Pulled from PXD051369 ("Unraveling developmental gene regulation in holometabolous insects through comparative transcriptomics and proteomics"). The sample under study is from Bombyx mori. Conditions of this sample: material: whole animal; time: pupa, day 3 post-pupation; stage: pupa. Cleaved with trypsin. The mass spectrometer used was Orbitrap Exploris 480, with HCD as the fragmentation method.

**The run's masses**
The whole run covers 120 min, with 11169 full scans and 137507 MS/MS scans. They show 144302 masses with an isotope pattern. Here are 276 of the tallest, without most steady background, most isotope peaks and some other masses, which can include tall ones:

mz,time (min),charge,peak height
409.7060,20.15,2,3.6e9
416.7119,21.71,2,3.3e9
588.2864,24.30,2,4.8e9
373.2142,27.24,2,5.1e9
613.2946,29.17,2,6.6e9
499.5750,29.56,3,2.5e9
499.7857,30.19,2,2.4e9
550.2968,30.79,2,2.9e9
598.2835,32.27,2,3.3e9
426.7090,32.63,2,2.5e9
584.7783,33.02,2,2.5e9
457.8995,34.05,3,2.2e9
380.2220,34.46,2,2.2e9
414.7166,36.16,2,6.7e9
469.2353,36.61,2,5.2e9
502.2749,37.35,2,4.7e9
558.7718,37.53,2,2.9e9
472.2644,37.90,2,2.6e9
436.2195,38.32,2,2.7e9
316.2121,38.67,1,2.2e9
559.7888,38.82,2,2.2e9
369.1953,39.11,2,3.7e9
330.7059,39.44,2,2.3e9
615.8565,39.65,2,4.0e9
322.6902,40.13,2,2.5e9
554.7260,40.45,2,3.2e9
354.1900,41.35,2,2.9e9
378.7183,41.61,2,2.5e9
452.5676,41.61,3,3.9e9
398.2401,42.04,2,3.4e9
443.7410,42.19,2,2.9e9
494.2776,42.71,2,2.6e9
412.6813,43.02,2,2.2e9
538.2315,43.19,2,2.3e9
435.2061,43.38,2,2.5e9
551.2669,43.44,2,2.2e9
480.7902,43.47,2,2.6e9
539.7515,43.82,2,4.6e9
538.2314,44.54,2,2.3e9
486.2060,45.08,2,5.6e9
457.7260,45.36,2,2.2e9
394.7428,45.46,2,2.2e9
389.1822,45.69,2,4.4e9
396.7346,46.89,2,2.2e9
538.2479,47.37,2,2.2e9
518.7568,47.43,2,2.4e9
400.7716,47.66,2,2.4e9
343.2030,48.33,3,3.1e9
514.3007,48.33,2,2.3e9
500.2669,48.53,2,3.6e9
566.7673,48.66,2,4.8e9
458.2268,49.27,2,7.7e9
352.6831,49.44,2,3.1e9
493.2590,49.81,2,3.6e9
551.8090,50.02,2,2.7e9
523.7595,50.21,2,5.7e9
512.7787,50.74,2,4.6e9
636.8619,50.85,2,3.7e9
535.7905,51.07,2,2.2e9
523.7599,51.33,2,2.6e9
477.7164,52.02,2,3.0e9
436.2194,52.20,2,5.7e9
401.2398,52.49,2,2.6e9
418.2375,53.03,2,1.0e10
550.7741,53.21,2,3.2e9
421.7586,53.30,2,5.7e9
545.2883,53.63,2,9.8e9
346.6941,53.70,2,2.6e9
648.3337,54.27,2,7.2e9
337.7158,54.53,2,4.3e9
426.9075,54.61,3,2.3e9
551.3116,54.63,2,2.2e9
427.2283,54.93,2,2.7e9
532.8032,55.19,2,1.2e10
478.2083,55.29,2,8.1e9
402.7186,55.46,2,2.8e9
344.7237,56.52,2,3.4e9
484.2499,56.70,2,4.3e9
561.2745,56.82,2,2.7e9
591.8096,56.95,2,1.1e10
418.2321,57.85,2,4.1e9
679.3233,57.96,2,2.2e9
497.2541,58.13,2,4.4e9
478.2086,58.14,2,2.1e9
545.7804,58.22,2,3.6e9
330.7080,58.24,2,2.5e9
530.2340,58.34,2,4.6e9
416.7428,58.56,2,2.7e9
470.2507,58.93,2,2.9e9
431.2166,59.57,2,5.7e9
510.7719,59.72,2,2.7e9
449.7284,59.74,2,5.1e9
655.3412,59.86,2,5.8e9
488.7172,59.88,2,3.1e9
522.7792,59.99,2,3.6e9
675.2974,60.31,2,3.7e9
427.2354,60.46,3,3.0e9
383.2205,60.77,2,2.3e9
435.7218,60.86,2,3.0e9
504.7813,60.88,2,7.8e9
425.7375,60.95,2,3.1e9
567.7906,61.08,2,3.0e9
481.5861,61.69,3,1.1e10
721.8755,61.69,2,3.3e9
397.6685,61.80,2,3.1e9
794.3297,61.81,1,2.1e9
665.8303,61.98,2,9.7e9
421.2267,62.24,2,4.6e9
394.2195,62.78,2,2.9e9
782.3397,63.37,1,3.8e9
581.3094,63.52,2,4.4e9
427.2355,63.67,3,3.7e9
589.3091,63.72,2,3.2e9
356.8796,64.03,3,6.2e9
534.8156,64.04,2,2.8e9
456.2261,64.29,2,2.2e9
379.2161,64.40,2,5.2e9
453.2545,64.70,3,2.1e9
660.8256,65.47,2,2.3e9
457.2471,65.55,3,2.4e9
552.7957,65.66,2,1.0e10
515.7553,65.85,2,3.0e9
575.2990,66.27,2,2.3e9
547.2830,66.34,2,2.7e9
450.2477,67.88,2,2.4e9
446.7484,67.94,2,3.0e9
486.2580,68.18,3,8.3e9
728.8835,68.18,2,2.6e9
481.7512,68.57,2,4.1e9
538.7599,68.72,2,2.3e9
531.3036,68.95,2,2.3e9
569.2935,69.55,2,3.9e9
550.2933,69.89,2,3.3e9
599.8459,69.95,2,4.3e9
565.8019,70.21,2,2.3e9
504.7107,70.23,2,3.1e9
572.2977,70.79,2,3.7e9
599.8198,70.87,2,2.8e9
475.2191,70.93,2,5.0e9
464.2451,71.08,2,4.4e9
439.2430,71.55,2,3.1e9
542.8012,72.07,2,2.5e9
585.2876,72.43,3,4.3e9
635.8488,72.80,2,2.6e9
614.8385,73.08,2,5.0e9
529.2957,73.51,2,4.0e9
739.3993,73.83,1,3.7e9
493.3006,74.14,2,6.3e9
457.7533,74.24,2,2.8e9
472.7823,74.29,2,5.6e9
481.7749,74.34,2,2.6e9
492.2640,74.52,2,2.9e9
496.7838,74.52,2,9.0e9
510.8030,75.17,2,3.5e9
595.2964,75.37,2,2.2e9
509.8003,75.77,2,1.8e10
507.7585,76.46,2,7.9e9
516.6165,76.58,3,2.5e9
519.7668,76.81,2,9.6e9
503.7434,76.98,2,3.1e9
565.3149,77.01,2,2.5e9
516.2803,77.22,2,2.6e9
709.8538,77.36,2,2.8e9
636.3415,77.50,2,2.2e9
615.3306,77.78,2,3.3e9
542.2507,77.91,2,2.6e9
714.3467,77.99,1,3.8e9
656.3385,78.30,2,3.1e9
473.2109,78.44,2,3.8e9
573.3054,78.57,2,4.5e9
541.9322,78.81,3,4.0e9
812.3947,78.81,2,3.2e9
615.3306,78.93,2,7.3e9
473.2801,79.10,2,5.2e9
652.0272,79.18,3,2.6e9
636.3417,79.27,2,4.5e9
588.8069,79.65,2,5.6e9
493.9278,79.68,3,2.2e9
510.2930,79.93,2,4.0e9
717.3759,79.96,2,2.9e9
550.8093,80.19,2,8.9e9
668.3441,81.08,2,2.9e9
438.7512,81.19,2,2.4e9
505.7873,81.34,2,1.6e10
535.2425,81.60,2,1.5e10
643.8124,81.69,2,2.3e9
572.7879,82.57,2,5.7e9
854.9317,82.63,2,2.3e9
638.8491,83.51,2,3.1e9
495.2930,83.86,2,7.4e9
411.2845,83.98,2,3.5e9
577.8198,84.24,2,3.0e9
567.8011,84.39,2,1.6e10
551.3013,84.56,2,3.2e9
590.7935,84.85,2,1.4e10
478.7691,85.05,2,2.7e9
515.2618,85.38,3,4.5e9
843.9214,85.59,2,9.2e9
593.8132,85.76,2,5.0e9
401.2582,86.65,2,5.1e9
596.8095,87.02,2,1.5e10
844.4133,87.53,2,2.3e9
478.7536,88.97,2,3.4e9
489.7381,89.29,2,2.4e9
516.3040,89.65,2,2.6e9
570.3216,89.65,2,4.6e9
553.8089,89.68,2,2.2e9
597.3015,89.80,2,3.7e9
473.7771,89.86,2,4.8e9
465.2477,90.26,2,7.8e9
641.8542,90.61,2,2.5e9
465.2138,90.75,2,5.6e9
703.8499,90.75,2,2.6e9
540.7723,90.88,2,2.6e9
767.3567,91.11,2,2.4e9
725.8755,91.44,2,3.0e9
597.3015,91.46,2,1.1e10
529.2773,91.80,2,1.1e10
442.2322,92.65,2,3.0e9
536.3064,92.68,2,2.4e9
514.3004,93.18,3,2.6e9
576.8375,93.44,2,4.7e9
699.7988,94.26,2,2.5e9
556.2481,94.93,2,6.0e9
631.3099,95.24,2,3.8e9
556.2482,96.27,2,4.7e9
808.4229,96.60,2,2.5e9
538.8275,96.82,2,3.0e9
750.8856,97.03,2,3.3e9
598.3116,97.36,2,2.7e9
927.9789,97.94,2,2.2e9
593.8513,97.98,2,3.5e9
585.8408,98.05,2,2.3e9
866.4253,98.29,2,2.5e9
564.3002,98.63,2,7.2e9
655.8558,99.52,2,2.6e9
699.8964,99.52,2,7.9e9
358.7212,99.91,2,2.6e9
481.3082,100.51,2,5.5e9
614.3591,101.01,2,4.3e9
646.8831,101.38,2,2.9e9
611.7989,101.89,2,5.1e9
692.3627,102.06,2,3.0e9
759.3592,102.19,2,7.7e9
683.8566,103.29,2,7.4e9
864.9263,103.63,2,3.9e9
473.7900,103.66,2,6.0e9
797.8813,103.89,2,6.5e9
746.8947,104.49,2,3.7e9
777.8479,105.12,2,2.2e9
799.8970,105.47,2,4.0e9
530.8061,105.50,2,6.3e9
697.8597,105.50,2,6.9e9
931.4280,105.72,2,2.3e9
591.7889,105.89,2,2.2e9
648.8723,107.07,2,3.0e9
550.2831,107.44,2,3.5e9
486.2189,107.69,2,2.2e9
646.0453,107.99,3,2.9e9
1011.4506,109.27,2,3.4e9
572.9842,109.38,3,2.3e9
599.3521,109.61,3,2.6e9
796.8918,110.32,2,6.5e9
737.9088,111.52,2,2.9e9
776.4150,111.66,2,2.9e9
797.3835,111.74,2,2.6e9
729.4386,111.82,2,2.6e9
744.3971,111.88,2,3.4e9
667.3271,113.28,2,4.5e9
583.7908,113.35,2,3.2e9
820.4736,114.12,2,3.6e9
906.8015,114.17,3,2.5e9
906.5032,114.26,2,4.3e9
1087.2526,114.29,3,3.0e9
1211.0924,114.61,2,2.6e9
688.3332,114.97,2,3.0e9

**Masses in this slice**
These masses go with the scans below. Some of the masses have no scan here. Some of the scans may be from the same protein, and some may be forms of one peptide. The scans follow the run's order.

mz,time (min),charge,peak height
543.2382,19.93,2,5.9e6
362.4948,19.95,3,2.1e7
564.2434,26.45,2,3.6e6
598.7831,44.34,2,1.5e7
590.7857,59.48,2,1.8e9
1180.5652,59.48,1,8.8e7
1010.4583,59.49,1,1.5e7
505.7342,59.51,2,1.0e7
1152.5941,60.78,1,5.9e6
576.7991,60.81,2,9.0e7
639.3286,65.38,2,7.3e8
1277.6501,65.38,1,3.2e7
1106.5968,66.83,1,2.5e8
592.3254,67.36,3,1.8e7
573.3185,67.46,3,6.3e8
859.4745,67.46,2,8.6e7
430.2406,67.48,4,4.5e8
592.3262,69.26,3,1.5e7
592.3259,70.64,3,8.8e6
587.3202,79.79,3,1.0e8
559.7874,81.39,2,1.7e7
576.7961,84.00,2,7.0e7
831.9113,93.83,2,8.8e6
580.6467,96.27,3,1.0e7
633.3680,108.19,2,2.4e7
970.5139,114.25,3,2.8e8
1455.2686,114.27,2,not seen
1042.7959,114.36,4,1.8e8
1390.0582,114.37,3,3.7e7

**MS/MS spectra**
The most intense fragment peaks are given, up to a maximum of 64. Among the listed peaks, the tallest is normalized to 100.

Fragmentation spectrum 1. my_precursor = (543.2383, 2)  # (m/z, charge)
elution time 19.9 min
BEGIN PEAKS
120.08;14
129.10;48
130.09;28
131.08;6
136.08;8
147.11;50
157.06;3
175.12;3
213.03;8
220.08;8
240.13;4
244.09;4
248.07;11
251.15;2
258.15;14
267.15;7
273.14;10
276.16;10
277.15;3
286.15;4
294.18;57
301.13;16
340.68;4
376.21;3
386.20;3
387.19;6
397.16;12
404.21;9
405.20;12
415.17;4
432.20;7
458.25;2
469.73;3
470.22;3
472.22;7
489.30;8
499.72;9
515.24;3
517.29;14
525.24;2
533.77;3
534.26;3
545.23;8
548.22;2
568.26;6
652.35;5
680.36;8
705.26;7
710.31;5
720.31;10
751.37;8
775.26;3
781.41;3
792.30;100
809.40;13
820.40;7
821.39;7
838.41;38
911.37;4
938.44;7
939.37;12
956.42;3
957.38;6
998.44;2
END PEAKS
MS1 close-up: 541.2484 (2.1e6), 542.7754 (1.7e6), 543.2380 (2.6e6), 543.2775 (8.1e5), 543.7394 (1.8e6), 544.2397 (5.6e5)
Putative IDs:
1. SC(cam)SGREDFK (0.99)
Fragment assignments: F immonium = 120.08, y1-H2O = 129.10, y1-NH3 = 130.09, y1 = 147.11, a2 = 220.08, b2 = 248.07, y2-NH3 = 277.15, RE internal = 286.15, y2 = 294.18, y8++ = 499.72, b5 = 548.22, y6 = 751.37, b7-NH3 = 775.26, b7 = 792.30, y7-H2O = 820.40, y7-NH3 = 821.39, y7 = 838.41, a8 = 911.37, b8 = 939.37, y8 = 998.44

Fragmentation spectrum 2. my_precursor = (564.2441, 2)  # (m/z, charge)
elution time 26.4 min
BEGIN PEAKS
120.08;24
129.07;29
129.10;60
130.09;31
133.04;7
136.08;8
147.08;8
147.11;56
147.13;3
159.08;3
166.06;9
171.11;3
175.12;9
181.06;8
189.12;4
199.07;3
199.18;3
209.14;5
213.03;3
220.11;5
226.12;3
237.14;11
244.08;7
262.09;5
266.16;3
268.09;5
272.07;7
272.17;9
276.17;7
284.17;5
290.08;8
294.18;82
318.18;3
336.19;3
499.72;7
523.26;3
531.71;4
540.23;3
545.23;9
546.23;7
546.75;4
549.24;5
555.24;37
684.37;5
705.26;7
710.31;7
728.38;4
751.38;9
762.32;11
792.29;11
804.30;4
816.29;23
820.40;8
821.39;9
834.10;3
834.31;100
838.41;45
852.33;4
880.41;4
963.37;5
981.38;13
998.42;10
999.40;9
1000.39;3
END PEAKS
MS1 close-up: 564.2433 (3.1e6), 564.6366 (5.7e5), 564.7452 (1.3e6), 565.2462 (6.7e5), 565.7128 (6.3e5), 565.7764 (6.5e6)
Against scan 1, the neutral mass is about 42.01 Da heavier. Shared peaks include that scan's y1, y2, y6, y7 and y8++. Moved by the same mass: scan 1's b2 to 290.08, b7 to 834.31, b8 to 981.38.
Putative IDs:
1. (ac)-SC(cam)SGREDFK (0.90)
Fragment assignments: F immonium = 120.08, y1-H2O = 129.10, y1-NH3 = 130.09, C(cam) immonium = 133.04, y1 = 147.11, a2 = 262.09, b2-H2O = 272.07, y2-H2O = 276.17, b2 = 290.08, y2 = 294.18, y8++ = 499.72, parent-H2O++ = 555.24, y6 = 751.38, b7-H2O = 816.29, y7-H2O = 820.40, y7-NH3 = 821.39, b7 = 834.31, y7 = 838.41, b8-H2O = 963.37, b8 = 981.38

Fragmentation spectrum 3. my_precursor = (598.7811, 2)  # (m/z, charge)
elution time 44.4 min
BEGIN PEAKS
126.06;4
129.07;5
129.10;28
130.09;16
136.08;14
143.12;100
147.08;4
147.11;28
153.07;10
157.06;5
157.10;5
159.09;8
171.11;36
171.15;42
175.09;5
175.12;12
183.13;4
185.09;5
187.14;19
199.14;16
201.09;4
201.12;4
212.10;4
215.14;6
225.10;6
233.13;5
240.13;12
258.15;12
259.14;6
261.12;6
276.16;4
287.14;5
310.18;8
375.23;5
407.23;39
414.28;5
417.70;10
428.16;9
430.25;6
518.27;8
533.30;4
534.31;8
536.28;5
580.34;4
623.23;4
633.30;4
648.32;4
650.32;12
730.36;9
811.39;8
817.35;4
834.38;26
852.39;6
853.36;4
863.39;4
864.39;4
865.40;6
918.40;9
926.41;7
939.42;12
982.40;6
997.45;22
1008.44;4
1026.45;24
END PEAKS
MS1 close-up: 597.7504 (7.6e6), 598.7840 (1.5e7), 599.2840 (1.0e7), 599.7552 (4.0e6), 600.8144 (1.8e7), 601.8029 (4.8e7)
Putative IDs:
1. GLSSW(ox)NEPYK (0.90)
Fragment assignments: y1-H2O = 129.10, y1-NH3 = 130.09, Y immonium = 136.08, a2 = 143.12, y1 = 147.11, W immonium = 159.09, b2 = 171.11, LS internal = 201.12, PY-CO internal = 233.13, b3-H2O = 240.13, b3 = 258.15, PY internal = 261.12, y2 = 310.18, y3 = 407.23, y6-H2O++ = 417.70, y4-H2O = 518.27, y4 = 536.28, y5 = 650.32, y6-H2O = 834.38, y6 = 852.39, y7 = 939.42, y8-H2O = 1008.44, y8 = 1026.45

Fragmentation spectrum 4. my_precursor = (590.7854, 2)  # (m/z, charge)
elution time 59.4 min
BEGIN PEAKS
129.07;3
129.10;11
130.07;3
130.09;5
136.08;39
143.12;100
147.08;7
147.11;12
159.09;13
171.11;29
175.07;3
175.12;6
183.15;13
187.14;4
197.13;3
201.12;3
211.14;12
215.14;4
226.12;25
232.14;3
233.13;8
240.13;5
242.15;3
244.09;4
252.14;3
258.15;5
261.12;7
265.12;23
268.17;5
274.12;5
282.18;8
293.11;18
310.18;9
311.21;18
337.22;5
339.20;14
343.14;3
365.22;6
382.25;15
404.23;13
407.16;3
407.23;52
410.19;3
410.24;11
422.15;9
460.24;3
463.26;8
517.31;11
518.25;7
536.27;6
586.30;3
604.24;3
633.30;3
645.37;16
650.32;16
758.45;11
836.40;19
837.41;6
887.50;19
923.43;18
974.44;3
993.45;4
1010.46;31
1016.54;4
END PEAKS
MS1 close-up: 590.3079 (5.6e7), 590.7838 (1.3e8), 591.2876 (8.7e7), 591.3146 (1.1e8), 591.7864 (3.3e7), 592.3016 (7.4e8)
Against scan 3, this peptide measures about 15.99 Da lighter. Recurring here: that scan's b2, b3, y1, y2, y3, y4 and y5. Moved by the same mass: scan 3's y6 to 836.40, y7 to 923.43, y8 to 1010.46.
Putative IDs:
1. GLSSWNEPYK (0.99)
Fragment assignments: y1-H2O = 129.10, y1-NH3 = 130.09, Y immonium = 136.08, a2 = 143.12, SS-CO internal = 147.08, y1 = 147.11, W immonium = 159.09, b2 = 171.11, SS internal = 175.07, LS internal = 201.12, PY-CO internal = 233.13, b3-H2O = 240.13, NE internal = 244.09, b3 = 258.15, PY internal = 261.12, SW internal = 274.12, y2 = 310.18, y3 = 407.23, y6-NH3++ = 410.19, y4 = 536.27, y5 = 650.32, y6 = 836.40, y7 = 923.43, y8 = 1010.46
Likely interfering peptide: YEELQITAGR (2+), giving y1 = 175.12, y2 = 232.14, b2 = 293.11, y4 = 404.23, b3 = 422.15, y5 = 517.31, y6 = 645.37, y7 = 758.45, y8 = 887.50, y9 = 1016.54

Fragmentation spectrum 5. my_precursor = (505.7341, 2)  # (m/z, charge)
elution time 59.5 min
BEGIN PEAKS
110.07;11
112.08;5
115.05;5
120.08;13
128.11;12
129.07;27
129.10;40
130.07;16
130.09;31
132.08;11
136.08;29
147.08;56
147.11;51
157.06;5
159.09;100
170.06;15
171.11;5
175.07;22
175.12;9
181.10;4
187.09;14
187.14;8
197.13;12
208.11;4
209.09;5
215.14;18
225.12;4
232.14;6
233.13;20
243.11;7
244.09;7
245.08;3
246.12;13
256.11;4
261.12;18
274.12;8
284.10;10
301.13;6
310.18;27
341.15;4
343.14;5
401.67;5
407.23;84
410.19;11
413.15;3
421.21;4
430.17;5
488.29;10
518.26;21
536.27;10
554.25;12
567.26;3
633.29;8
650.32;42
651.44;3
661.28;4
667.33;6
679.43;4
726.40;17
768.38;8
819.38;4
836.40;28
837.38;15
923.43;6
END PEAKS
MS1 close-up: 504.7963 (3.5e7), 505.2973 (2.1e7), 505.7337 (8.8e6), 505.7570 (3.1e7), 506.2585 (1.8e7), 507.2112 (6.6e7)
Compared with scan 4, the neutral mass is about 170.10 Da lighter. The two peak together, so the shorter may have broken off the longer in the ion source. Shared peaks include that scan's y1, y2, y3, y4, y5, y6 and y7.
Putative IDs:
1. SSWNEPYK (0.99)
Fragment assignments: y1-H2O = 129.10, y1-NH3 = 130.09, Y immonium = 136.08, a2 = 147.08, y1 = 147.11, b2-H2O = 157.06, W immonium = 159.09, b2 = 175.07, PY-CO internal = 233.13, NE internal = 244.09, SW-CO internal = 246.12, SW-H2O internal = 256.11, PY internal = 261.12, SW internal = 274.12, WN internal = 301.13, y2 = 310.18, NEP internal = 341.15, b3-H2O = 343.14, y3 = 407.23, y6-NH3++ = 410.19, WNE internal = 430.17, y4-H2O = 518.26, y4 = 536.27, y5-NH3 = 633.29, y5 = 650.32, y6-NH3 = 819.38, y6 = 836.40, y7 = 923.43

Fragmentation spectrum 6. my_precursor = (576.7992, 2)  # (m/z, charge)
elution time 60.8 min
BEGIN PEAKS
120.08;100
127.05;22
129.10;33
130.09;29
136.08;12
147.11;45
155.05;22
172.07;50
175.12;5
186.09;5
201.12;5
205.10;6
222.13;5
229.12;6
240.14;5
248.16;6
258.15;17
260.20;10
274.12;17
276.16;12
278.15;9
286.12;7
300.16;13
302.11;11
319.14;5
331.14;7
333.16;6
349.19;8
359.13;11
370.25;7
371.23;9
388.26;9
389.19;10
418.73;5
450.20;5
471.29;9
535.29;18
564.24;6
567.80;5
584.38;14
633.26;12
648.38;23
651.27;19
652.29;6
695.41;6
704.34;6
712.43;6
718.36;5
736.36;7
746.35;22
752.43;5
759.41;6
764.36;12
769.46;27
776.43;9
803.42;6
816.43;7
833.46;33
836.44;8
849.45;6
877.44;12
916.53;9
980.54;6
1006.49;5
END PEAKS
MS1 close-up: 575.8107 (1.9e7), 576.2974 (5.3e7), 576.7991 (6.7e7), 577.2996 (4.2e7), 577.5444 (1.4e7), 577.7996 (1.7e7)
Putative IDs:
1. GNFGQLM(ox)QLK isolated at M+1 (0.99)
Fragment assignments: F immonium = 120.08, y1-H2O = 129.10, y1-NH3 = 130.09, y1 = 147.11, b2-NH3 = 155.05, b2 = 172.07, GQ internal = 186.09, FG internal = 205.10, y2 = 260.20, b3-NH3 = 302.11, b3 = 319.14, FGQ internal = 333.16, b4-NH3 = 359.13, y3-H2O = 370.25, y3-NH3 = 371.23, y3 = 388.26, QLM(ox) internal = 389.19, y4-CH4SO = 471.29, y4 = 535.29, y5-CH4SO = 584.38, y5 = 648.38, y6-CH4SO = 712.43, y6-NH3 = 759.41, y7-CH4SO = 769.46, y6 = 776.43, y7-NH3 = 816.43, y7 = 833.46, y8-CH4SO = 916.53, y8 = 980.54

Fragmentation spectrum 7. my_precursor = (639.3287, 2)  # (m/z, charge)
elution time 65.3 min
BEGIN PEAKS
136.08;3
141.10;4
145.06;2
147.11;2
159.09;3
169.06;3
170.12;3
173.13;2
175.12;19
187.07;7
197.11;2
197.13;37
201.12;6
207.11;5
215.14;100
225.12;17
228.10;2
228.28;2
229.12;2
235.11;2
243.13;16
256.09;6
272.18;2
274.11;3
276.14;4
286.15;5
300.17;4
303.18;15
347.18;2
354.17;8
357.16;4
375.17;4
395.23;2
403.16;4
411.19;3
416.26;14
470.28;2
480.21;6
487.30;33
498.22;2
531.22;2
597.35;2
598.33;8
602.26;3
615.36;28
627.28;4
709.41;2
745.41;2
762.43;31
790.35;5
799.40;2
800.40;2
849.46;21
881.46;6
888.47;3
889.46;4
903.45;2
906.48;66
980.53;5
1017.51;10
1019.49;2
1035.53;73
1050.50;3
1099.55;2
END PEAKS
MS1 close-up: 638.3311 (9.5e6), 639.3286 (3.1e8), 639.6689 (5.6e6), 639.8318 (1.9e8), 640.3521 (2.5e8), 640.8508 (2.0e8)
Putative IDs:
1. EIEGSFQALQR (0.99)
Fragment assignments: GS internal = 145.06, EG-H2O internal = 169.06, y1 = 175.12, EG internal = 187.07, SF-CO internal = 207.11, a2 = 215.14, b2-H2O = 225.12, SF internal = 235.11, b2 = 243.13, FQ internal = 276.14, y2-NH3 = 286.15, y2 = 303.18, FQA internal = 347.18, b3-H2O = 354.17, b4-H2O = 411.19, y3 = 416.26, y4 = 487.30, b5-H2O = 498.22, y5-NH3 = 598.33, y5 = 615.36, y6-NH3 = 745.41, y6 = 762.43, y7 = 849.46, y8-H2O = 888.47, y8-NH3 = 889.46, y8 = 906.48, y9-H2O = 1017.51, y9 = 1035.53

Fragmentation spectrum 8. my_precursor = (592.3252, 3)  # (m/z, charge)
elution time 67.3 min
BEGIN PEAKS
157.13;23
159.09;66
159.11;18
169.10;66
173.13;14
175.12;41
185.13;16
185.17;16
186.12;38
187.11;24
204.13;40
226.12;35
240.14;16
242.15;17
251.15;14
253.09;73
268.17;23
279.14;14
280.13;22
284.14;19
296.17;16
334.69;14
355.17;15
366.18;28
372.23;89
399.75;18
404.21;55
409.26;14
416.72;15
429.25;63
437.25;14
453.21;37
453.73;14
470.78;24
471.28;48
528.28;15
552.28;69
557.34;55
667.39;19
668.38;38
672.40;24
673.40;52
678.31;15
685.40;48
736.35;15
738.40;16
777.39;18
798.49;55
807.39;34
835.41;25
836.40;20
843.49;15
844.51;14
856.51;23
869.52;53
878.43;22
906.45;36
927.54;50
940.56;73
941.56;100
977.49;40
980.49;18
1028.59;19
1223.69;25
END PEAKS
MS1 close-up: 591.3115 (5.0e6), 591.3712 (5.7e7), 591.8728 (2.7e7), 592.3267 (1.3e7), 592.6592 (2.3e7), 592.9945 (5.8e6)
Putative IDs:
1. VSIHDPWAALQKPQK(cam) (0.75)
Fragment assignments: AL-CO internal = 157.13, W immonium = 159.09, a2 = 159.11, b2-H2O = 169.10, AL internal = 185.13, y1-H2O = 186.12, b2 = 187.11, y1 = 204.13, PQ internal = 226.12, LQ internal = 242.15, IH internal = 251.15, HD internal = 253.09, PW internal = 284.14, y5-NH3++ = 334.69, IHD internal = 366.18, y6++ = 399.75, a4 = 409.26, y3 = 429.25, b4 = 437.25, SIHD internal = 453.21, b8++ = 453.73, y8++ = 470.78, b5 = 552.28, y4 = 557.34, y5-NH3 = 668.38, y5 = 685.40, y12++ = 738.40, y6 = 798.49, b7 = 835.41, y7 = 869.52, b8 = 906.45, y8 = 940.56, b9 = 977.49, y10 = 1223.69

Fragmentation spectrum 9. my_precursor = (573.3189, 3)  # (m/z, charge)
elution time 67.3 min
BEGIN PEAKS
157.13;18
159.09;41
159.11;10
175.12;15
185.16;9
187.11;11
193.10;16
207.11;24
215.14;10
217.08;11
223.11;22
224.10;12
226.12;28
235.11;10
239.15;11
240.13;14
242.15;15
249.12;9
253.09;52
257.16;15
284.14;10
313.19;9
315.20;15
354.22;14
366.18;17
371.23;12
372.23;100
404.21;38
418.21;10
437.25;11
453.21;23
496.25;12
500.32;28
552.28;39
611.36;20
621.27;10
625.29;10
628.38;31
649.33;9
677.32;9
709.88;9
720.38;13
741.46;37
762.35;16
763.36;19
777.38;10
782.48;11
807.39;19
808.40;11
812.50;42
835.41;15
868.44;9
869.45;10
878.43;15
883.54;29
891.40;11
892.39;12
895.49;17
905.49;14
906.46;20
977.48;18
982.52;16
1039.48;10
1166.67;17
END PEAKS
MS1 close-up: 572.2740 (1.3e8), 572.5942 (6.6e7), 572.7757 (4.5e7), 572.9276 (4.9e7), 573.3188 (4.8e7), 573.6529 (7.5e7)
Putative IDs:
1. VSIHDPWAALQKPQK (0.99)
Fragment assignments: W immonium = 159.09, a2 = 159.11, b2 = 187.11, PQ internal = 226.12, y4-NH3++ = 242.15, HD internal = 253.09, y2-H2O = 257.16, PW internal = 284.14, ALQ internal = 313.19, y3-H2O = 354.22, IHD internal = 366.18, y6++ = 371.23, y3 = 372.23, b7++ = 418.21, b4 = 437.25, SIHD internal = 453.21, y4 = 500.32, b5 = 552.28, y5-NH3 = 611.36, y5 = 628.38, b6 = 649.33, y12++ = 709.88, y6 = 741.46, y7 = 812.50, b7 = 835.41, y8 = 883.54, b8 = 906.46, b9 = 977.48, y10 = 1166.67

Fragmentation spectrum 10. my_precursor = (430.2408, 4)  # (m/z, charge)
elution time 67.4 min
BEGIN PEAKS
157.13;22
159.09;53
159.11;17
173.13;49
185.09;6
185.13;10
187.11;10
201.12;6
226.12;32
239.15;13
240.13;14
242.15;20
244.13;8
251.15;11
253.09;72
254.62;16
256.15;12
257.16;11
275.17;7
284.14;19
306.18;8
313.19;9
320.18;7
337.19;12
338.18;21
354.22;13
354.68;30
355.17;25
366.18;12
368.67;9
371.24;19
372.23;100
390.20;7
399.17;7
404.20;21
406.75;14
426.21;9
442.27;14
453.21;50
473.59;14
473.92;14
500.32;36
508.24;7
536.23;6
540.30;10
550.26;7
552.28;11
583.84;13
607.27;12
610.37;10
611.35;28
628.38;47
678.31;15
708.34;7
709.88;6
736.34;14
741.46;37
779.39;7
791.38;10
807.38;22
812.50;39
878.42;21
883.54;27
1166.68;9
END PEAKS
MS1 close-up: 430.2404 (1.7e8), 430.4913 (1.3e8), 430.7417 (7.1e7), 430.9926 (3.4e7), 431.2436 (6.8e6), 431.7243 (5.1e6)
Same neutral mass as scan 9, at another charge and at about the same time. The peaks in common include that scan's y4, y5, y6, y6++, y7, y8, y10 and y12++.
Putative IDs:
1. VSIHDPWAALQKPQK (0.99)
Fragment assignments: AL-CO internal = 157.13, W immonium = 159.09, a2 = 159.11, SI-CO internal = 173.13, AL internal = 185.13, b2 = 187.11, SI internal = 201.12, PQ internal = 226.12, y4-NH3++ = 242.15, IH internal = 251.15, HD internal = 253.09, PW-CO internal = 256.15, y2-H2O = 257.16, y2 = 275.17, PW internal = 284.14, y5-NH3++ = 306.18, ALQ internal = 313.19, SIH-H2O internal = 320.18, SIH internal = 338.18, y3-H2O = 354.22, PWA internal = 355.17, IHD internal = 366.18, y6++ = 371.24, y3 = 372.23, DPW internal = 399.17, y7++ = 406.75, PWAA internal = 426.21, y8++ = 442.27, SIHD internal = 453.21, y12+++ = 473.59, y12+++ isotope = 473.92, y4 = 500.32, y14+++ = 540.30, b5 = 552.28, y10++ = 583.84, y5-NH3 = 611.35, y5 = 628.38, y12++ = 709.88, y6 = 741.46, y7 = 812.50, y8 = 883.54, y10 = 1166.68

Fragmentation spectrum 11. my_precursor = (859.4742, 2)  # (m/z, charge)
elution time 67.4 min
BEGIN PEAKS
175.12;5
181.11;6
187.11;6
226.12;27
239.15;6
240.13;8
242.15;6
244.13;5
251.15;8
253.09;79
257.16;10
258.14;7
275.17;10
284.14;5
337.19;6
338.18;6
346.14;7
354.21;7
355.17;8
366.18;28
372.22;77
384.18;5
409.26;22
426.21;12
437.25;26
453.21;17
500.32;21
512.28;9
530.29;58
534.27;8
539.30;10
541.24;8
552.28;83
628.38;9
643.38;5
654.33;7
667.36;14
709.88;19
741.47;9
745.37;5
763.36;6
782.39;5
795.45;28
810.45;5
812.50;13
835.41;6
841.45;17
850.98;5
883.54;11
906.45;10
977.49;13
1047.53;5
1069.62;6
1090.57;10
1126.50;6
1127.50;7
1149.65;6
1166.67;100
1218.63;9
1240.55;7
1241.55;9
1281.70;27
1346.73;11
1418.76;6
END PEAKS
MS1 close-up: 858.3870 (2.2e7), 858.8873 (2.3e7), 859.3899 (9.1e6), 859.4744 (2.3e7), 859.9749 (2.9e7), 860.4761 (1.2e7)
The same neutral mass as scan 10, in a different charge state and at about the same time. Shared peaks include scan 10's y3, y4, y5, y6, y7, y8, y10 and y12++.
Putative IDs:
1. VSIHDPWAALQKPQK (0.99)
Fragment assignments: b2 = 187.11, PQ internal = 226.12, LQ internal = 242.15, IH internal = 251.15, HD internal = 253.09, y2-H2O = 257.16, y2-NH3 = 258.14, y2 = 275.17, PW internal = 284.14, SIH internal = 338.18, y3-H2O = 354.21, IHD internal = 366.18, y3 = 372.22, a4 = 409.26, PWAA internal = 426.21, b4 = 437.25, SIHD internal = 453.21, y4 = 500.32, b5-H2O = 534.27, PWAAL internal = 539.30, b5 = 552.28, y5 = 628.38, PWAALQ internal = 667.36, y12++ = 709.88, y6 = 741.47, y7 = 812.50, b7 = 835.41, y8 = 883.54, b8 = 906.45, b9 = 977.49, y9 = 1069.62, b10 = 1090.57, y10-NH3 = 1149.65, y10 = 1166.67, b11 = 1218.63, y11 = 1281.70, b12 = 1346.73, y12 = 1418.76

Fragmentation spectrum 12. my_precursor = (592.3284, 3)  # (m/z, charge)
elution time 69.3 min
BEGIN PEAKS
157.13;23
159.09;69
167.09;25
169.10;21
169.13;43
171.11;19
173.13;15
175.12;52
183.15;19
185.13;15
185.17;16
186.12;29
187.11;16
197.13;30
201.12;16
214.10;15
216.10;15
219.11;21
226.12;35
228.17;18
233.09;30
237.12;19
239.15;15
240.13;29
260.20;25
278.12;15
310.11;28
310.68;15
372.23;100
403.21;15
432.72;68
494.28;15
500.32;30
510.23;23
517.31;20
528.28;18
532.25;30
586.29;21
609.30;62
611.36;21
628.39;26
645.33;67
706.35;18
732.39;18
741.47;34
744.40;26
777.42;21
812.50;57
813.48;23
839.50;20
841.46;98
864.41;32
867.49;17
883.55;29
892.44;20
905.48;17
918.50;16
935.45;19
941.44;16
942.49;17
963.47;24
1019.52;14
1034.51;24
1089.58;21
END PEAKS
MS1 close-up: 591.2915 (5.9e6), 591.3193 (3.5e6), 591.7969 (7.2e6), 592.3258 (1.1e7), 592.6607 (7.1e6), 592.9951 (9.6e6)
Against scan 9, this peptide measures about 57.03 Da heavier. Recurring here: scan 9's b2, y3, y4, y5, y6, y7 and y8. Shifted by that mass: that scan's b4 to 494.28, b5 to 609.30, b6 to 706.35, b7 to 892.44, b8 to 963.47.
Putative IDs:
1. VSIH(cam)DPWAALQKPQK (0.65)
Fragment assignments: W immonium = 159.09, b2-H2O = 169.10, b2 = 187.11, y3 = 372.23, b4 = 494.28, y4 = 500.32, SIH(cam)D internal = 510.23, b5 = 609.30, y5-NH3 = 611.36, y5 = 628.39, b6 = 706.35, y6 = 741.47, y7 = 812.50, y8 = 883.55, b7 = 892.44, b8 = 963.47, b9 = 1034.51

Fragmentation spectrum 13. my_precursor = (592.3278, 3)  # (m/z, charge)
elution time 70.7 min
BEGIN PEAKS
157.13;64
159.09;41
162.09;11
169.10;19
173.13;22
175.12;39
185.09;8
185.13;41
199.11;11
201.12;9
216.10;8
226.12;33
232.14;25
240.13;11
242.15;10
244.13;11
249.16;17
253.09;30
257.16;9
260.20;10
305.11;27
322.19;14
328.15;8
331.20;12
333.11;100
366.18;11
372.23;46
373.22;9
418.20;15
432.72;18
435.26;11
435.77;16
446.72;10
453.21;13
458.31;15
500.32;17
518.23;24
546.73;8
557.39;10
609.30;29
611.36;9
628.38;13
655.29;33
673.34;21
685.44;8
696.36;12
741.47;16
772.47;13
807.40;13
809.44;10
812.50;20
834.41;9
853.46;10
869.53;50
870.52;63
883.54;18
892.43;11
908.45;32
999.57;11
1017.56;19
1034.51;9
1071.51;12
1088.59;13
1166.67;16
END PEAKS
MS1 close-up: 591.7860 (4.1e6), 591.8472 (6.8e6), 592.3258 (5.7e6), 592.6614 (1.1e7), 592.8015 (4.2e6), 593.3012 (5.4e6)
Against scan 9, the neutral mass is about 57.03 Da heavier. Recurring here: scan 9's y3, y4, y5, y6, y7, y8 and y10. Moved by the same mass, divided by the ion's charge: that scan's b2 to 244.13, b5 to 609.30, b7 to 892.43, b7++ to 446.72, b9 to 1034.51.
Putative IDs:
1. (cam)-VSIHDPWAALQKPQK (0.50)
2. VSIH(cam)DPWAALQKPQK (0.15)
Same sequence; the site is what is uncertain.
Fragment assignments (best match): W immonium = 159.09, b2-H2O = 226.12, y4-NH3++ = 242.15, b2 = 244.13, y2-H2O = 257.16, IHD internal = 366.18, y3 = 372.23, b7++ = 446.72, SIHD internal = 453.21, y4 = 500.32, b5 = 609.30, y5-NH3 = 611.36, y5 = 628.38, y6 = 741.47, y7 = 812.50, y8 = 883.54, b7 = 892.43, b9 = 1034.51, y10 = 1166.67

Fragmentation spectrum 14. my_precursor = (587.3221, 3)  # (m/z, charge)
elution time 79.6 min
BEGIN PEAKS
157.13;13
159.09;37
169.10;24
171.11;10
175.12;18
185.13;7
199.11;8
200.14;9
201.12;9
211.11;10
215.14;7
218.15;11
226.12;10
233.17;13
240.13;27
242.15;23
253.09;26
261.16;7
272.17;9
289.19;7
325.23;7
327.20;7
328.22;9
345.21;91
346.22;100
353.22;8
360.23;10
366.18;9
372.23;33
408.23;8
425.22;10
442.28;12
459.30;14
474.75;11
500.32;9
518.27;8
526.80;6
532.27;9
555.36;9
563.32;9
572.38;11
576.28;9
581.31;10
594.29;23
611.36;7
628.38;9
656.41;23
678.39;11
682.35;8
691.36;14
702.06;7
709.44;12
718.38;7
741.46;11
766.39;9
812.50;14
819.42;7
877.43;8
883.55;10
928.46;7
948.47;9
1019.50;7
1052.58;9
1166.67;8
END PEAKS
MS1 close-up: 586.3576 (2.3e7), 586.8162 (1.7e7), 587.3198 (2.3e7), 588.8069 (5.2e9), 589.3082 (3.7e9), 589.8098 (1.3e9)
Compared with scan 9, the neutral mass is about 42.01 Da heavier. Shared peaks include that scan's y3, y4, y5, y6, y7, y8 and y10. Moved by the same mass: that scan's b5 to 594.29, b7 to 877.43, b8 to 948.47, b9 to 1019.50.
Putative IDs:
1. (ac)-VSIHDPWAALQKPQK (0.70)
Fragment assignments: W immonium = 159.09, a2 = 201.12, b2-H2O = 211.11, b4++ = 240.13, y4-NH3++ = 242.15, IHD internal = 366.18, y3 = 372.23, y4 = 500.32, y9-NH3++ = 526.80, b5-H2O = 576.28, parent-H2O+++ = 581.31, b5 = 594.29, y5-NH3 = 611.36, y5 = 628.38, y6 = 741.46, y7 = 812.50, b7 = 877.43, y8 = 883.55, b8 = 948.47, b9 = 1019.50, y9-NH3 = 1052.58, y10 = 1166.67

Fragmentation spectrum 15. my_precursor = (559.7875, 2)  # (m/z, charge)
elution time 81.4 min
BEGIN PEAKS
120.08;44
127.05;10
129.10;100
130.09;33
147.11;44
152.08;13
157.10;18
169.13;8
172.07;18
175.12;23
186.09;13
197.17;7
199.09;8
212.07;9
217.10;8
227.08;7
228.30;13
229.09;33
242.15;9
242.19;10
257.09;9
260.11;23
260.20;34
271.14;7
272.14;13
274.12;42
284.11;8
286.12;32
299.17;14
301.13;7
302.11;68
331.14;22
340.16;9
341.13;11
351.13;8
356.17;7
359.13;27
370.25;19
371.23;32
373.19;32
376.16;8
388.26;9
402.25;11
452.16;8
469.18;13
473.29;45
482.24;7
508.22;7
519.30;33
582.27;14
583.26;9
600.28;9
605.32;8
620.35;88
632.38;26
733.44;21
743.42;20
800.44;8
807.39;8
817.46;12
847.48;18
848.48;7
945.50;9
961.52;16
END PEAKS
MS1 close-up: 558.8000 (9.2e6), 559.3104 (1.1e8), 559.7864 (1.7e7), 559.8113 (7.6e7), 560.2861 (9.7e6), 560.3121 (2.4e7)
Putative IDs:
1. GN(-nh3)FGQLMQLK (0.35)
2. GNFGQ(-nh3)LMQLK (0.30)
Same sequence; the site is what is uncertain.
Fragment assignments (best match): F immonium = 120.08, a2 = 127.05, y1-H2O = 129.10, y1-NH3 = 130.09, y1 = 147.11, y2-H2O = 242.19, y2 = 260.20, a3 = 274.12, b3-H2O = 284.11, GQL internal = 299.17, b3 = 302.11, a4 = 331.14, b4-H2O = 341.13, b4 = 359.13, y3-H2O = 370.25, y3-NH3 = 371.23, QLM internal = 373.19, y3 = 388.26, b5-H2O = 469.18, y4 = 519.30, b6-H2O = 582.27, b6-NH3 = 583.26, b6 = 600.28, y5 = 632.38, y6-NH3 = 743.42, y7-NH3 = 800.44, y7 = 817.46

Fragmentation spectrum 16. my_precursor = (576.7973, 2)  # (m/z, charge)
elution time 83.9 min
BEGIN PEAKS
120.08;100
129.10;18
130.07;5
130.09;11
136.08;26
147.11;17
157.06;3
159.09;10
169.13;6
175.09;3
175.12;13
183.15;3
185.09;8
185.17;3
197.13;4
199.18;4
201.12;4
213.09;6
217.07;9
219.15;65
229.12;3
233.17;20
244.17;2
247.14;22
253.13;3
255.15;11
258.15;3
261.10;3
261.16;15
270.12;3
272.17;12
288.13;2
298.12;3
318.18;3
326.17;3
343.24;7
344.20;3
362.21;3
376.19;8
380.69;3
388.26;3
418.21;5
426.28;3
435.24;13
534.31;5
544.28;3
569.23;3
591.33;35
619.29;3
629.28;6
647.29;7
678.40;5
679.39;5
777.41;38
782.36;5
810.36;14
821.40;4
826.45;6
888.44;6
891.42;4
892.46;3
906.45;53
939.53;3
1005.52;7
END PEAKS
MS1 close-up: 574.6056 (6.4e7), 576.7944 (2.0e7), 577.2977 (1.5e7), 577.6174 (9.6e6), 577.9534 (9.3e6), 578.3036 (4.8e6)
Putative IDs:
1. FVEWGVYPR (0.99)
Fragment assignments: F immonium = 120.08, Y immonium = 136.08, W immonium = 159.09, y1 = 175.12, VE-CO internal = 201.12, a2 = 219.15, VE internal = 229.12, b2 = 247.14, y2-NH3 = 255.15, y2 = 272.17, b3 = 376.19, y6-NH3++ = 380.69, y3-NH3 = 418.21, y3 = 435.24, y4 = 534.31, y5 = 591.33, b5 = 619.29, y6 = 777.41, y7-H2O = 888.44, y7 = 906.45, y8 = 1005.52

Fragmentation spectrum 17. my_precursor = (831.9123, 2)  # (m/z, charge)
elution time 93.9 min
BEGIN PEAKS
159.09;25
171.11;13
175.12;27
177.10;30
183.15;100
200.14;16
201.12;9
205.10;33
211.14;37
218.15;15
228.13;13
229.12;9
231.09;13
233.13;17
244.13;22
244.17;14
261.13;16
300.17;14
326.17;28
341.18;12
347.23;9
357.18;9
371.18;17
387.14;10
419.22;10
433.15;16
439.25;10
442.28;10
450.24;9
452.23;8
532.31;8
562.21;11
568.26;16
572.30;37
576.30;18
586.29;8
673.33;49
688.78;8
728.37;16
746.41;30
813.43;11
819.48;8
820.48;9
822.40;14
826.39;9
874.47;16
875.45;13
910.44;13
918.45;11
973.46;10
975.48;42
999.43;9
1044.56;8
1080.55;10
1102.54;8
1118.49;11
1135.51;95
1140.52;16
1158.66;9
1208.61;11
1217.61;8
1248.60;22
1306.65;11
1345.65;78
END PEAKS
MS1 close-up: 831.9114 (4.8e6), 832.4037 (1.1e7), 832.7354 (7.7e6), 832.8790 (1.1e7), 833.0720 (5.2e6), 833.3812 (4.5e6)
Putative IDs:
1. GFIPIC(cam)GGDGINDSLK (0.99)
Fragment assignments: a2 = 177.10, b2 = 205.10, b3-H2O = 300.17, y3 = 347.23, PIC(cam) internal = 371.18, y11++ = 568.26, y5 = 576.30, y13++ = 673.33, y7 = 746.41, y9 = 918.45, y10 = 975.48, y11-NH3 = 1118.49, y11 = 1135.51, y12 = 1248.60, y13 = 1345.65

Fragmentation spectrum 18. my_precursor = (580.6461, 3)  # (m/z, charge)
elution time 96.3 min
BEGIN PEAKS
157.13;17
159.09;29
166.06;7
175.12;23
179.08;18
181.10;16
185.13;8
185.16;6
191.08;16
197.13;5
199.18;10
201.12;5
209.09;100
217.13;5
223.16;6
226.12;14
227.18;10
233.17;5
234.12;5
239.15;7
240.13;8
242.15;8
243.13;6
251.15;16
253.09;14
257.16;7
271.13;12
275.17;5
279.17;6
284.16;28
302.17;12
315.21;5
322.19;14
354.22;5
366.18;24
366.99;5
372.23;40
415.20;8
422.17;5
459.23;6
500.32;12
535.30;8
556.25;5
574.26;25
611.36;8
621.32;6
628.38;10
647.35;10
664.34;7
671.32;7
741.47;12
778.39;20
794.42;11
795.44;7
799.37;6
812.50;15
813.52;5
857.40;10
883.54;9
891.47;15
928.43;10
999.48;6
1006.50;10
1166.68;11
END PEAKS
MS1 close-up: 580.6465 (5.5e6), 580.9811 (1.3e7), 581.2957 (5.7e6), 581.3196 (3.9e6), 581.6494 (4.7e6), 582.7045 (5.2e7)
Putative IDs: unidentified

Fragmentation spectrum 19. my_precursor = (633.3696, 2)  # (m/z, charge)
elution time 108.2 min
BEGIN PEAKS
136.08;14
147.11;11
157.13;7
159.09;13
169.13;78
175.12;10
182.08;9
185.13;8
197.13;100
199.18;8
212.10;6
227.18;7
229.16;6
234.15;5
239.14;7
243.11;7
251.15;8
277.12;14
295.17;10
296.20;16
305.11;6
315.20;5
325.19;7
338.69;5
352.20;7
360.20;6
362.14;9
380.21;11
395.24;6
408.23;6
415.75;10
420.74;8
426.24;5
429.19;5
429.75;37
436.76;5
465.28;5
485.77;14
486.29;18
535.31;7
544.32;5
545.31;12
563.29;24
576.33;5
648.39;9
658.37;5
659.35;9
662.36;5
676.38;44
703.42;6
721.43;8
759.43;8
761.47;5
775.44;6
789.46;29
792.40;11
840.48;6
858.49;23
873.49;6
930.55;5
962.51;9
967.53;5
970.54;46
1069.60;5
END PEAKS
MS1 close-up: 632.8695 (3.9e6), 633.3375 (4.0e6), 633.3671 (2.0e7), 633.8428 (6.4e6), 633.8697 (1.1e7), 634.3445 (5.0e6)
Putative IDs:
1. VPVPNLTHLLY (0.99)
Fragment assignments: Y immonium = 136.08, a2 = 169.13, y1 = 182.08, b2 = 197.13, LL-CO internal = 199.18, PN internal = 212.10, LL internal = 227.18, HL internal = 251.15, y2 = 295.17, b3 = 296.20, PNL internal = 325.19, LTH internal = 352.20, PVPN internal = 408.23, b8-H2O++ = 420.74, PNLT internal = 426.24, b8++ = 429.75, LTHL internal = 465.28, y8++ = 485.77, b9++ = 486.29, y9++ = 535.31, y4 = 545.31, PNLTH internal = 563.29, PNLTHL internal = 676.38, b7-H2O = 703.42, b7 = 721.43, b8-H2O = 840.48, b8 = 858.49, y7 = 873.49, y8 = 970.54, y9 = 1069.60

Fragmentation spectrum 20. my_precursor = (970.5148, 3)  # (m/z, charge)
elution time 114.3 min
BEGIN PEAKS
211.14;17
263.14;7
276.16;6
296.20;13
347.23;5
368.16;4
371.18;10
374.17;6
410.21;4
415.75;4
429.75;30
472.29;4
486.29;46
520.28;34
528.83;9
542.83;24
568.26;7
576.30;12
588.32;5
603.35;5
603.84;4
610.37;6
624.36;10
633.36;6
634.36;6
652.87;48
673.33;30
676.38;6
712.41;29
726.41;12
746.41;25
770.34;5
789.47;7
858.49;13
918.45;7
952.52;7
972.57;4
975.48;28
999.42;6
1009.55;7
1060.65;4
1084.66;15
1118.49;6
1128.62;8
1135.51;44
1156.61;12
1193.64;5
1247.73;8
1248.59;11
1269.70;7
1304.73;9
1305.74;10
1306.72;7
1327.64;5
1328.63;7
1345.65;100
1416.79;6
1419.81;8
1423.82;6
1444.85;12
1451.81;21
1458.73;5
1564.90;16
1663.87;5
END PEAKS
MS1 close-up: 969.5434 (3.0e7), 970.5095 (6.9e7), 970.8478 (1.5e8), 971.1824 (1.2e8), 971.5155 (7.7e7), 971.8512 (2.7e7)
Against scan 17, the neutral mass is about 1246.71 Da heavier. The peaks in common include scan 17's y7, y9, y10, y11, y11++, y12, y13 and y13++. Moved by the same mass: scan 17's b2 to 1451.81 (b13 here).
Putative IDs:
1. VPVPNLTHLLYGFIPIC(cam)GGDGINDSLK (0.99)
Fragment assignments: IP internal = 211.14, b3 = 296.20, y3 = 347.23, YGF internal = 368.16, PIC(cam) internal = 371.18, b8++ = 429.75, b9++ = 486.29, b10++ = 542.83, y11++ = 568.26, y5 = 576.30, b6-NH3 = 603.35, b11++ = 624.36, b12++ = 652.87, y13++ = 673.33, PNLTHL internal = 676.38, b13++ = 726.41, y7 = 746.41, b8 = 858.49, y9 = 918.45, y10 = 975.48, b10 = 1084.66, y11-NH3 = 1118.49, y11 = 1135.51, b11 = 1247.73, y12 = 1248.59, b12 = 1304.73, b12 isotope = 1305.74, y13-H2O = 1327.64, y13-NH3 = 1328.63, y13 = 1345.65, a13 = 1423.82, b13 = 1451.81, y14 = 1458.73, b14 = 1564.90

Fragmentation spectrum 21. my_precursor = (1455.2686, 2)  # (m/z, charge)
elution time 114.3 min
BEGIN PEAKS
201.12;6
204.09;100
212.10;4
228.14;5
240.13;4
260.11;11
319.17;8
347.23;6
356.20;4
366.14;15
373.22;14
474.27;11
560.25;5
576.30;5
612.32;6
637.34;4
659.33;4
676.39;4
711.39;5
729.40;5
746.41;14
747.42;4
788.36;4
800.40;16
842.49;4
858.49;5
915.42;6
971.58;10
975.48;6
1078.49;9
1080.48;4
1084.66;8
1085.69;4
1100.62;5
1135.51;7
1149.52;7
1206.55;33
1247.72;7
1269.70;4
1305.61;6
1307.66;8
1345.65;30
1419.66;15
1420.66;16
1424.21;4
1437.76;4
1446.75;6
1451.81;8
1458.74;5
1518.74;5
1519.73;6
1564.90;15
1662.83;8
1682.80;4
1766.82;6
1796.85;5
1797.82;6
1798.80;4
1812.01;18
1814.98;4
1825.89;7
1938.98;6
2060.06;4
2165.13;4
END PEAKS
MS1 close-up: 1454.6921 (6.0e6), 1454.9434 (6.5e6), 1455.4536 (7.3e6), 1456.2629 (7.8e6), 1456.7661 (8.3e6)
The same neutral mass as scan 20, at another charge and at about the same time. Shared peaks include scan 20's b14, y3, y5, y7, y10, y11, y13 and y14.
Putative IDs:
1. VPVPNLTHLLYGFIPIC(cam)GGDGINDSLK (0.90)
Fragment assignments: y3 = 347.23, y5 = 576.30, PNLTHL internal = 676.39, y7 = 746.41, b8 = 858.49, b9 = 971.58, y10 = 975.48, b10 = 1084.66, y11 = 1135.51, b11 = 1247.72, y24++ = 1307.66, y13 = 1345.65, parent-NH3++ = 1446.75, b13 = 1451.81, y14 = 1458.74, b14 = 1564.90, y16 = 1662.83, y17 = 1825.89, y18 = 1938.98

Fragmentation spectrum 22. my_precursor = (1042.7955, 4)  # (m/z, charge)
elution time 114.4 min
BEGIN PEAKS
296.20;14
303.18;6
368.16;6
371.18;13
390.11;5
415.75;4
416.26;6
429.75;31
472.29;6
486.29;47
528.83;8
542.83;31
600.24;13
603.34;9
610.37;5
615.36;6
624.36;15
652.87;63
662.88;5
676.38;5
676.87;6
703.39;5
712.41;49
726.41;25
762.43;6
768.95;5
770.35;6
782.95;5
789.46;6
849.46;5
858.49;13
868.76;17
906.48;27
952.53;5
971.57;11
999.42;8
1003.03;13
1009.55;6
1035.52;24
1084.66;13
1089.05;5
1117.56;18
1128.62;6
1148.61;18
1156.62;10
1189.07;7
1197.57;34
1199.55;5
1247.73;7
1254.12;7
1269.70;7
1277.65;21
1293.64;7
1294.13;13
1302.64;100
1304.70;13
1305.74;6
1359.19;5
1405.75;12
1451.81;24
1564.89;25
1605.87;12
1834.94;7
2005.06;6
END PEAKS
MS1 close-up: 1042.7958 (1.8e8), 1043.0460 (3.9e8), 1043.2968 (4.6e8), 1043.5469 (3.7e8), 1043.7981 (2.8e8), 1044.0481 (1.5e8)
Compared with scan 21, the neutral mass is about 1258.63 Da heavier. Recurring here: scan 21's b8, b9, b10, b13 and b14. Moved by the same mass: scan 21's y3 to 1605.87 (y14 here), y5 to 1834.94 (y16 here), y7 to 2005.06 (y18 here).
Putative IDs:
1. VPVPNLTHLLYGFIPIC(cam)GGDGINDSLKEIEGSFQALQR (0.99)
Fragment assignments: b3 = 296.20, y2 = 303.18, YGF internal = 368.16, PIC(cam) internal = 371.18, C(cam)GGD internal = 390.11, y3 = 416.26, b8++ = 429.75, b9++ = 486.29, b10++ = 542.83, PIC(cam)GGD internal = 600.24, y5 = 615.36, b11++ = 624.36, b12++ = 652.87, PNLTHL internal = 676.38, b13++ = 726.41, y6 = 762.43, b14++ = 782.95, y7 = 849.46, b8 = 858.49, y24+++ = 868.76, y8 = 906.48, b9 = 971.57, y18++ = 1003.03, y9 = 1035.52, b10 = 1084.66, y20++ = 1089.05, y21++ = 1117.56, y10 = 1148.61, y22-NH3++ = 1189.07, y22++ = 1197.57, y23++ = 1254.12, y11 = 1277.65, y24-H2O++ = 1293.64, y24-NH3++ = 1294.13, y24++ = 1302.64, y25++ = 1359.19, y12 = 1405.75, b13 = 1451.81, b14 = 1564.89, y14 = 1605.87, y16 = 1834.94, y18 = 2005.06

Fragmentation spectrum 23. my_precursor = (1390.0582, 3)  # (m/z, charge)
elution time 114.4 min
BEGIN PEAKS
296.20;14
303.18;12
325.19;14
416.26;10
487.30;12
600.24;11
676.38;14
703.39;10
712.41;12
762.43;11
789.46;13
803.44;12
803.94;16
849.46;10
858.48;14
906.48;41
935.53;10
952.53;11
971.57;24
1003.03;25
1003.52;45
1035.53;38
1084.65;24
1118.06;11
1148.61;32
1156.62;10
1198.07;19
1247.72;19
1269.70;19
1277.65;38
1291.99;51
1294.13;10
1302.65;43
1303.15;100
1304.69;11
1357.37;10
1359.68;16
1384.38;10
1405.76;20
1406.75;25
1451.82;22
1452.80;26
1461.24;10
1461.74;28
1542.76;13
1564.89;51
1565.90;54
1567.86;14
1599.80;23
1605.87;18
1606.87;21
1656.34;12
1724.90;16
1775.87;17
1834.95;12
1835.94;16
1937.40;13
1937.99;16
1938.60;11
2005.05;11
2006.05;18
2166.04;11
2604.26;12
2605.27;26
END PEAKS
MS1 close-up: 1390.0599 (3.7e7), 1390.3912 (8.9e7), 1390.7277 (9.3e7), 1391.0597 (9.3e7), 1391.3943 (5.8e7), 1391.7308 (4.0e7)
Same neutral mass as scan 22, in a different charge state and at about the same time. The peaks in common include that scan's y10, y11, y12, y14, y16, y18, y18++ and y24++.
Putative IDs:
1. VPVPNLTHLLYGFIPIC(cam)GGDGINDSLKEIEGSFQALQR (0.99)
Fragment assignments: b3 = 296.20, y2 = 303.18, PNL internal = 325.19, y3 = 416.26, y4 = 487.30, PNLTHL internal = 676.38, y6 = 762.43, y14++ = 803.44, y7 = 849.46, b8 = 858.48, y8 = 906.48, b9 = 971.57, y18++ = 1003.03, y18++ isotope = 1003.52, y9 = 1035.53, b10 = 1084.65, y10 = 1148.61, b11 = 1247.72, y11 = 1277.65, y24-NH3++ = 1294.13, y24++ = 1302.65, y24++ isotope = 1303.15, parent-NH3+++ = 1384.38, y12 = 1405.76, y12 isotope = 1406.75, b13 = 1451.82, y27++ = 1461.24, y27++ isotope = 1461.74, y28++ = 1542.76, b14 = 1564.89, b14 isotope = 1565.90, y14 = 1605.87, y14 isotope = 1606.87, y16 = 1834.95, y16 isotope = 1835.94, y18 = 2005.05, y18 isotope = 2006.05, y24 = 2604.26, y24 isotope = 2605.27

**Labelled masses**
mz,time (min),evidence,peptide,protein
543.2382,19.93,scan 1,SC(cam)SGREDFK,GH18 domain-containing protein (A0A8R2LVZ8)
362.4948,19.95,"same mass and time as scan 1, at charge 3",SC(cam)SGREDFK,GH18 domain-containing protein (A0A8R2LVZ8)
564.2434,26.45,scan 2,(ac)-SC(cam)SGREDFK,GH18 domain-containing protein (A0A8R2LVZ8)
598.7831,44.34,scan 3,GLSSW(ox)NEPYK,GH18 domain-containing protein (A0A8R2LVZ8)
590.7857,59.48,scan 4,GLSSWNEPYK,GH18 domain-containing protein (A0A8R2LVZ8)
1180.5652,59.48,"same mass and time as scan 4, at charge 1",GLSSWNEPYK,GH18 domain-containing protein (A0A8R2LVZ8)
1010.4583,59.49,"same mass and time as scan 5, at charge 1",SSWNEPYK,GH18 domain-containing protein (A0A8R2LVZ8)
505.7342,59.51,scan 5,SSWNEPYK,GH18 domain-containing protein (A0A8R2LVZ8)
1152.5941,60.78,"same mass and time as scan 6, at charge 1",GNFGQLM(ox)QLK isolated at M+1,GH18 domain-containing protein (A0A8R2LVZ8)
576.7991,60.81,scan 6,GNFGQLM(ox)QLK isolated at M+1,GH18 domain-containing protein (A0A8R2LVZ8)
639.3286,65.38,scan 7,EIEGSFQALQR,GH18 domain-containing protein (A0A8R2LVZ8)
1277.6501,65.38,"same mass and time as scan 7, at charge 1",EIEGSFQALQR,GH18 domain-containing protein (A0A8R2LVZ8)
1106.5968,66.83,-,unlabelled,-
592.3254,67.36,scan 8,VSIHDPWAALQKPQK(cam) (uncertain),"GH18 domain-containing protein (A0A8R2LVZ8), if the peptide is right"
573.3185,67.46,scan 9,VSIHDPWAALQKPQK,GH18 domain-containing protein (A0A8R2LVZ8)
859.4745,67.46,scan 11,VSIHDPWAALQKPQK,GH18 domain-containing protein (A0A8R2LVZ8)
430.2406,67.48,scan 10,VSIHDPWAALQKPQK,GH18 domain-containing protein (A0A8R2LVZ8)
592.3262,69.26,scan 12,VSIH(cam)DPWAALQKPQK (uncertain),"GH18 domain-containing protein (A0A8R2LVZ8), if the peptide is right"
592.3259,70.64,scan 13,(cam)-VSIHDPWAALQKPQK (uncertain),"GH18 domain-containing protein (A0A8R2LVZ8), if the peptide is right"
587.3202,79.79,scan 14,(ac)-VSIHDPWAALQKPQK (uncertain),"GH18 domain-containing protein (A0A8R2LVZ8), if the peptide is right"
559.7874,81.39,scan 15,GN(-nh3)FGQLMQLK (only a guess),"GH18 domain-containing protein (A0A8R2LVZ8), if the peptide is right"
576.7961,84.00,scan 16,FVEWGVYPR,GH18 domain-containing protein (A0A8R2LVZ8)
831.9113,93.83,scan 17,GFIPIC(cam)GGDGINDSLK,GH18 domain-containing protein (A0A8R2LVZ8)
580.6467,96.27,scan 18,unlabelled,-
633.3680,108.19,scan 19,VPVPNLTHLLY,GH18 domain-containing protein (A0A8R2LVZ8)
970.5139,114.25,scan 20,VPVPNLTHLLYGFIPIC(cam)GGDGINDSLK,GH18 domain-containing protein (A0A8R2LVZ8)
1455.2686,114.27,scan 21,VPVPNLTHLLYGFIPIC(cam)GGDGINDSLK,GH18 domain-containing protein (A0A8R2LVZ8)
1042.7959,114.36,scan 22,VPVPNLTHLLYGFIPIC(cam)GGDGINDSLKEIEGSFQALQR,GH18 domain-containing protein (A0A8R2LVZ8)
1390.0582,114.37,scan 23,VPVPNLTHLLYGFIPIC(cam)GGDGINDSLKEIEGSFQALQR,GH18 domain-containing protein (A0A8R2LVZ8)

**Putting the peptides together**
- Scans 1, 2, 3, 4, 5, 6, 7, 9, 10, 11, 16, 17, 19, 20, 21, 22 and 23: 11 peptides of GH18 domain-containing protein (100141460, A0A8R2LVZ8). These scans cover residues 197-205 and 212-293 of its 593 residues. Scans 8, 12, 13, 14 and 15 may belong here too.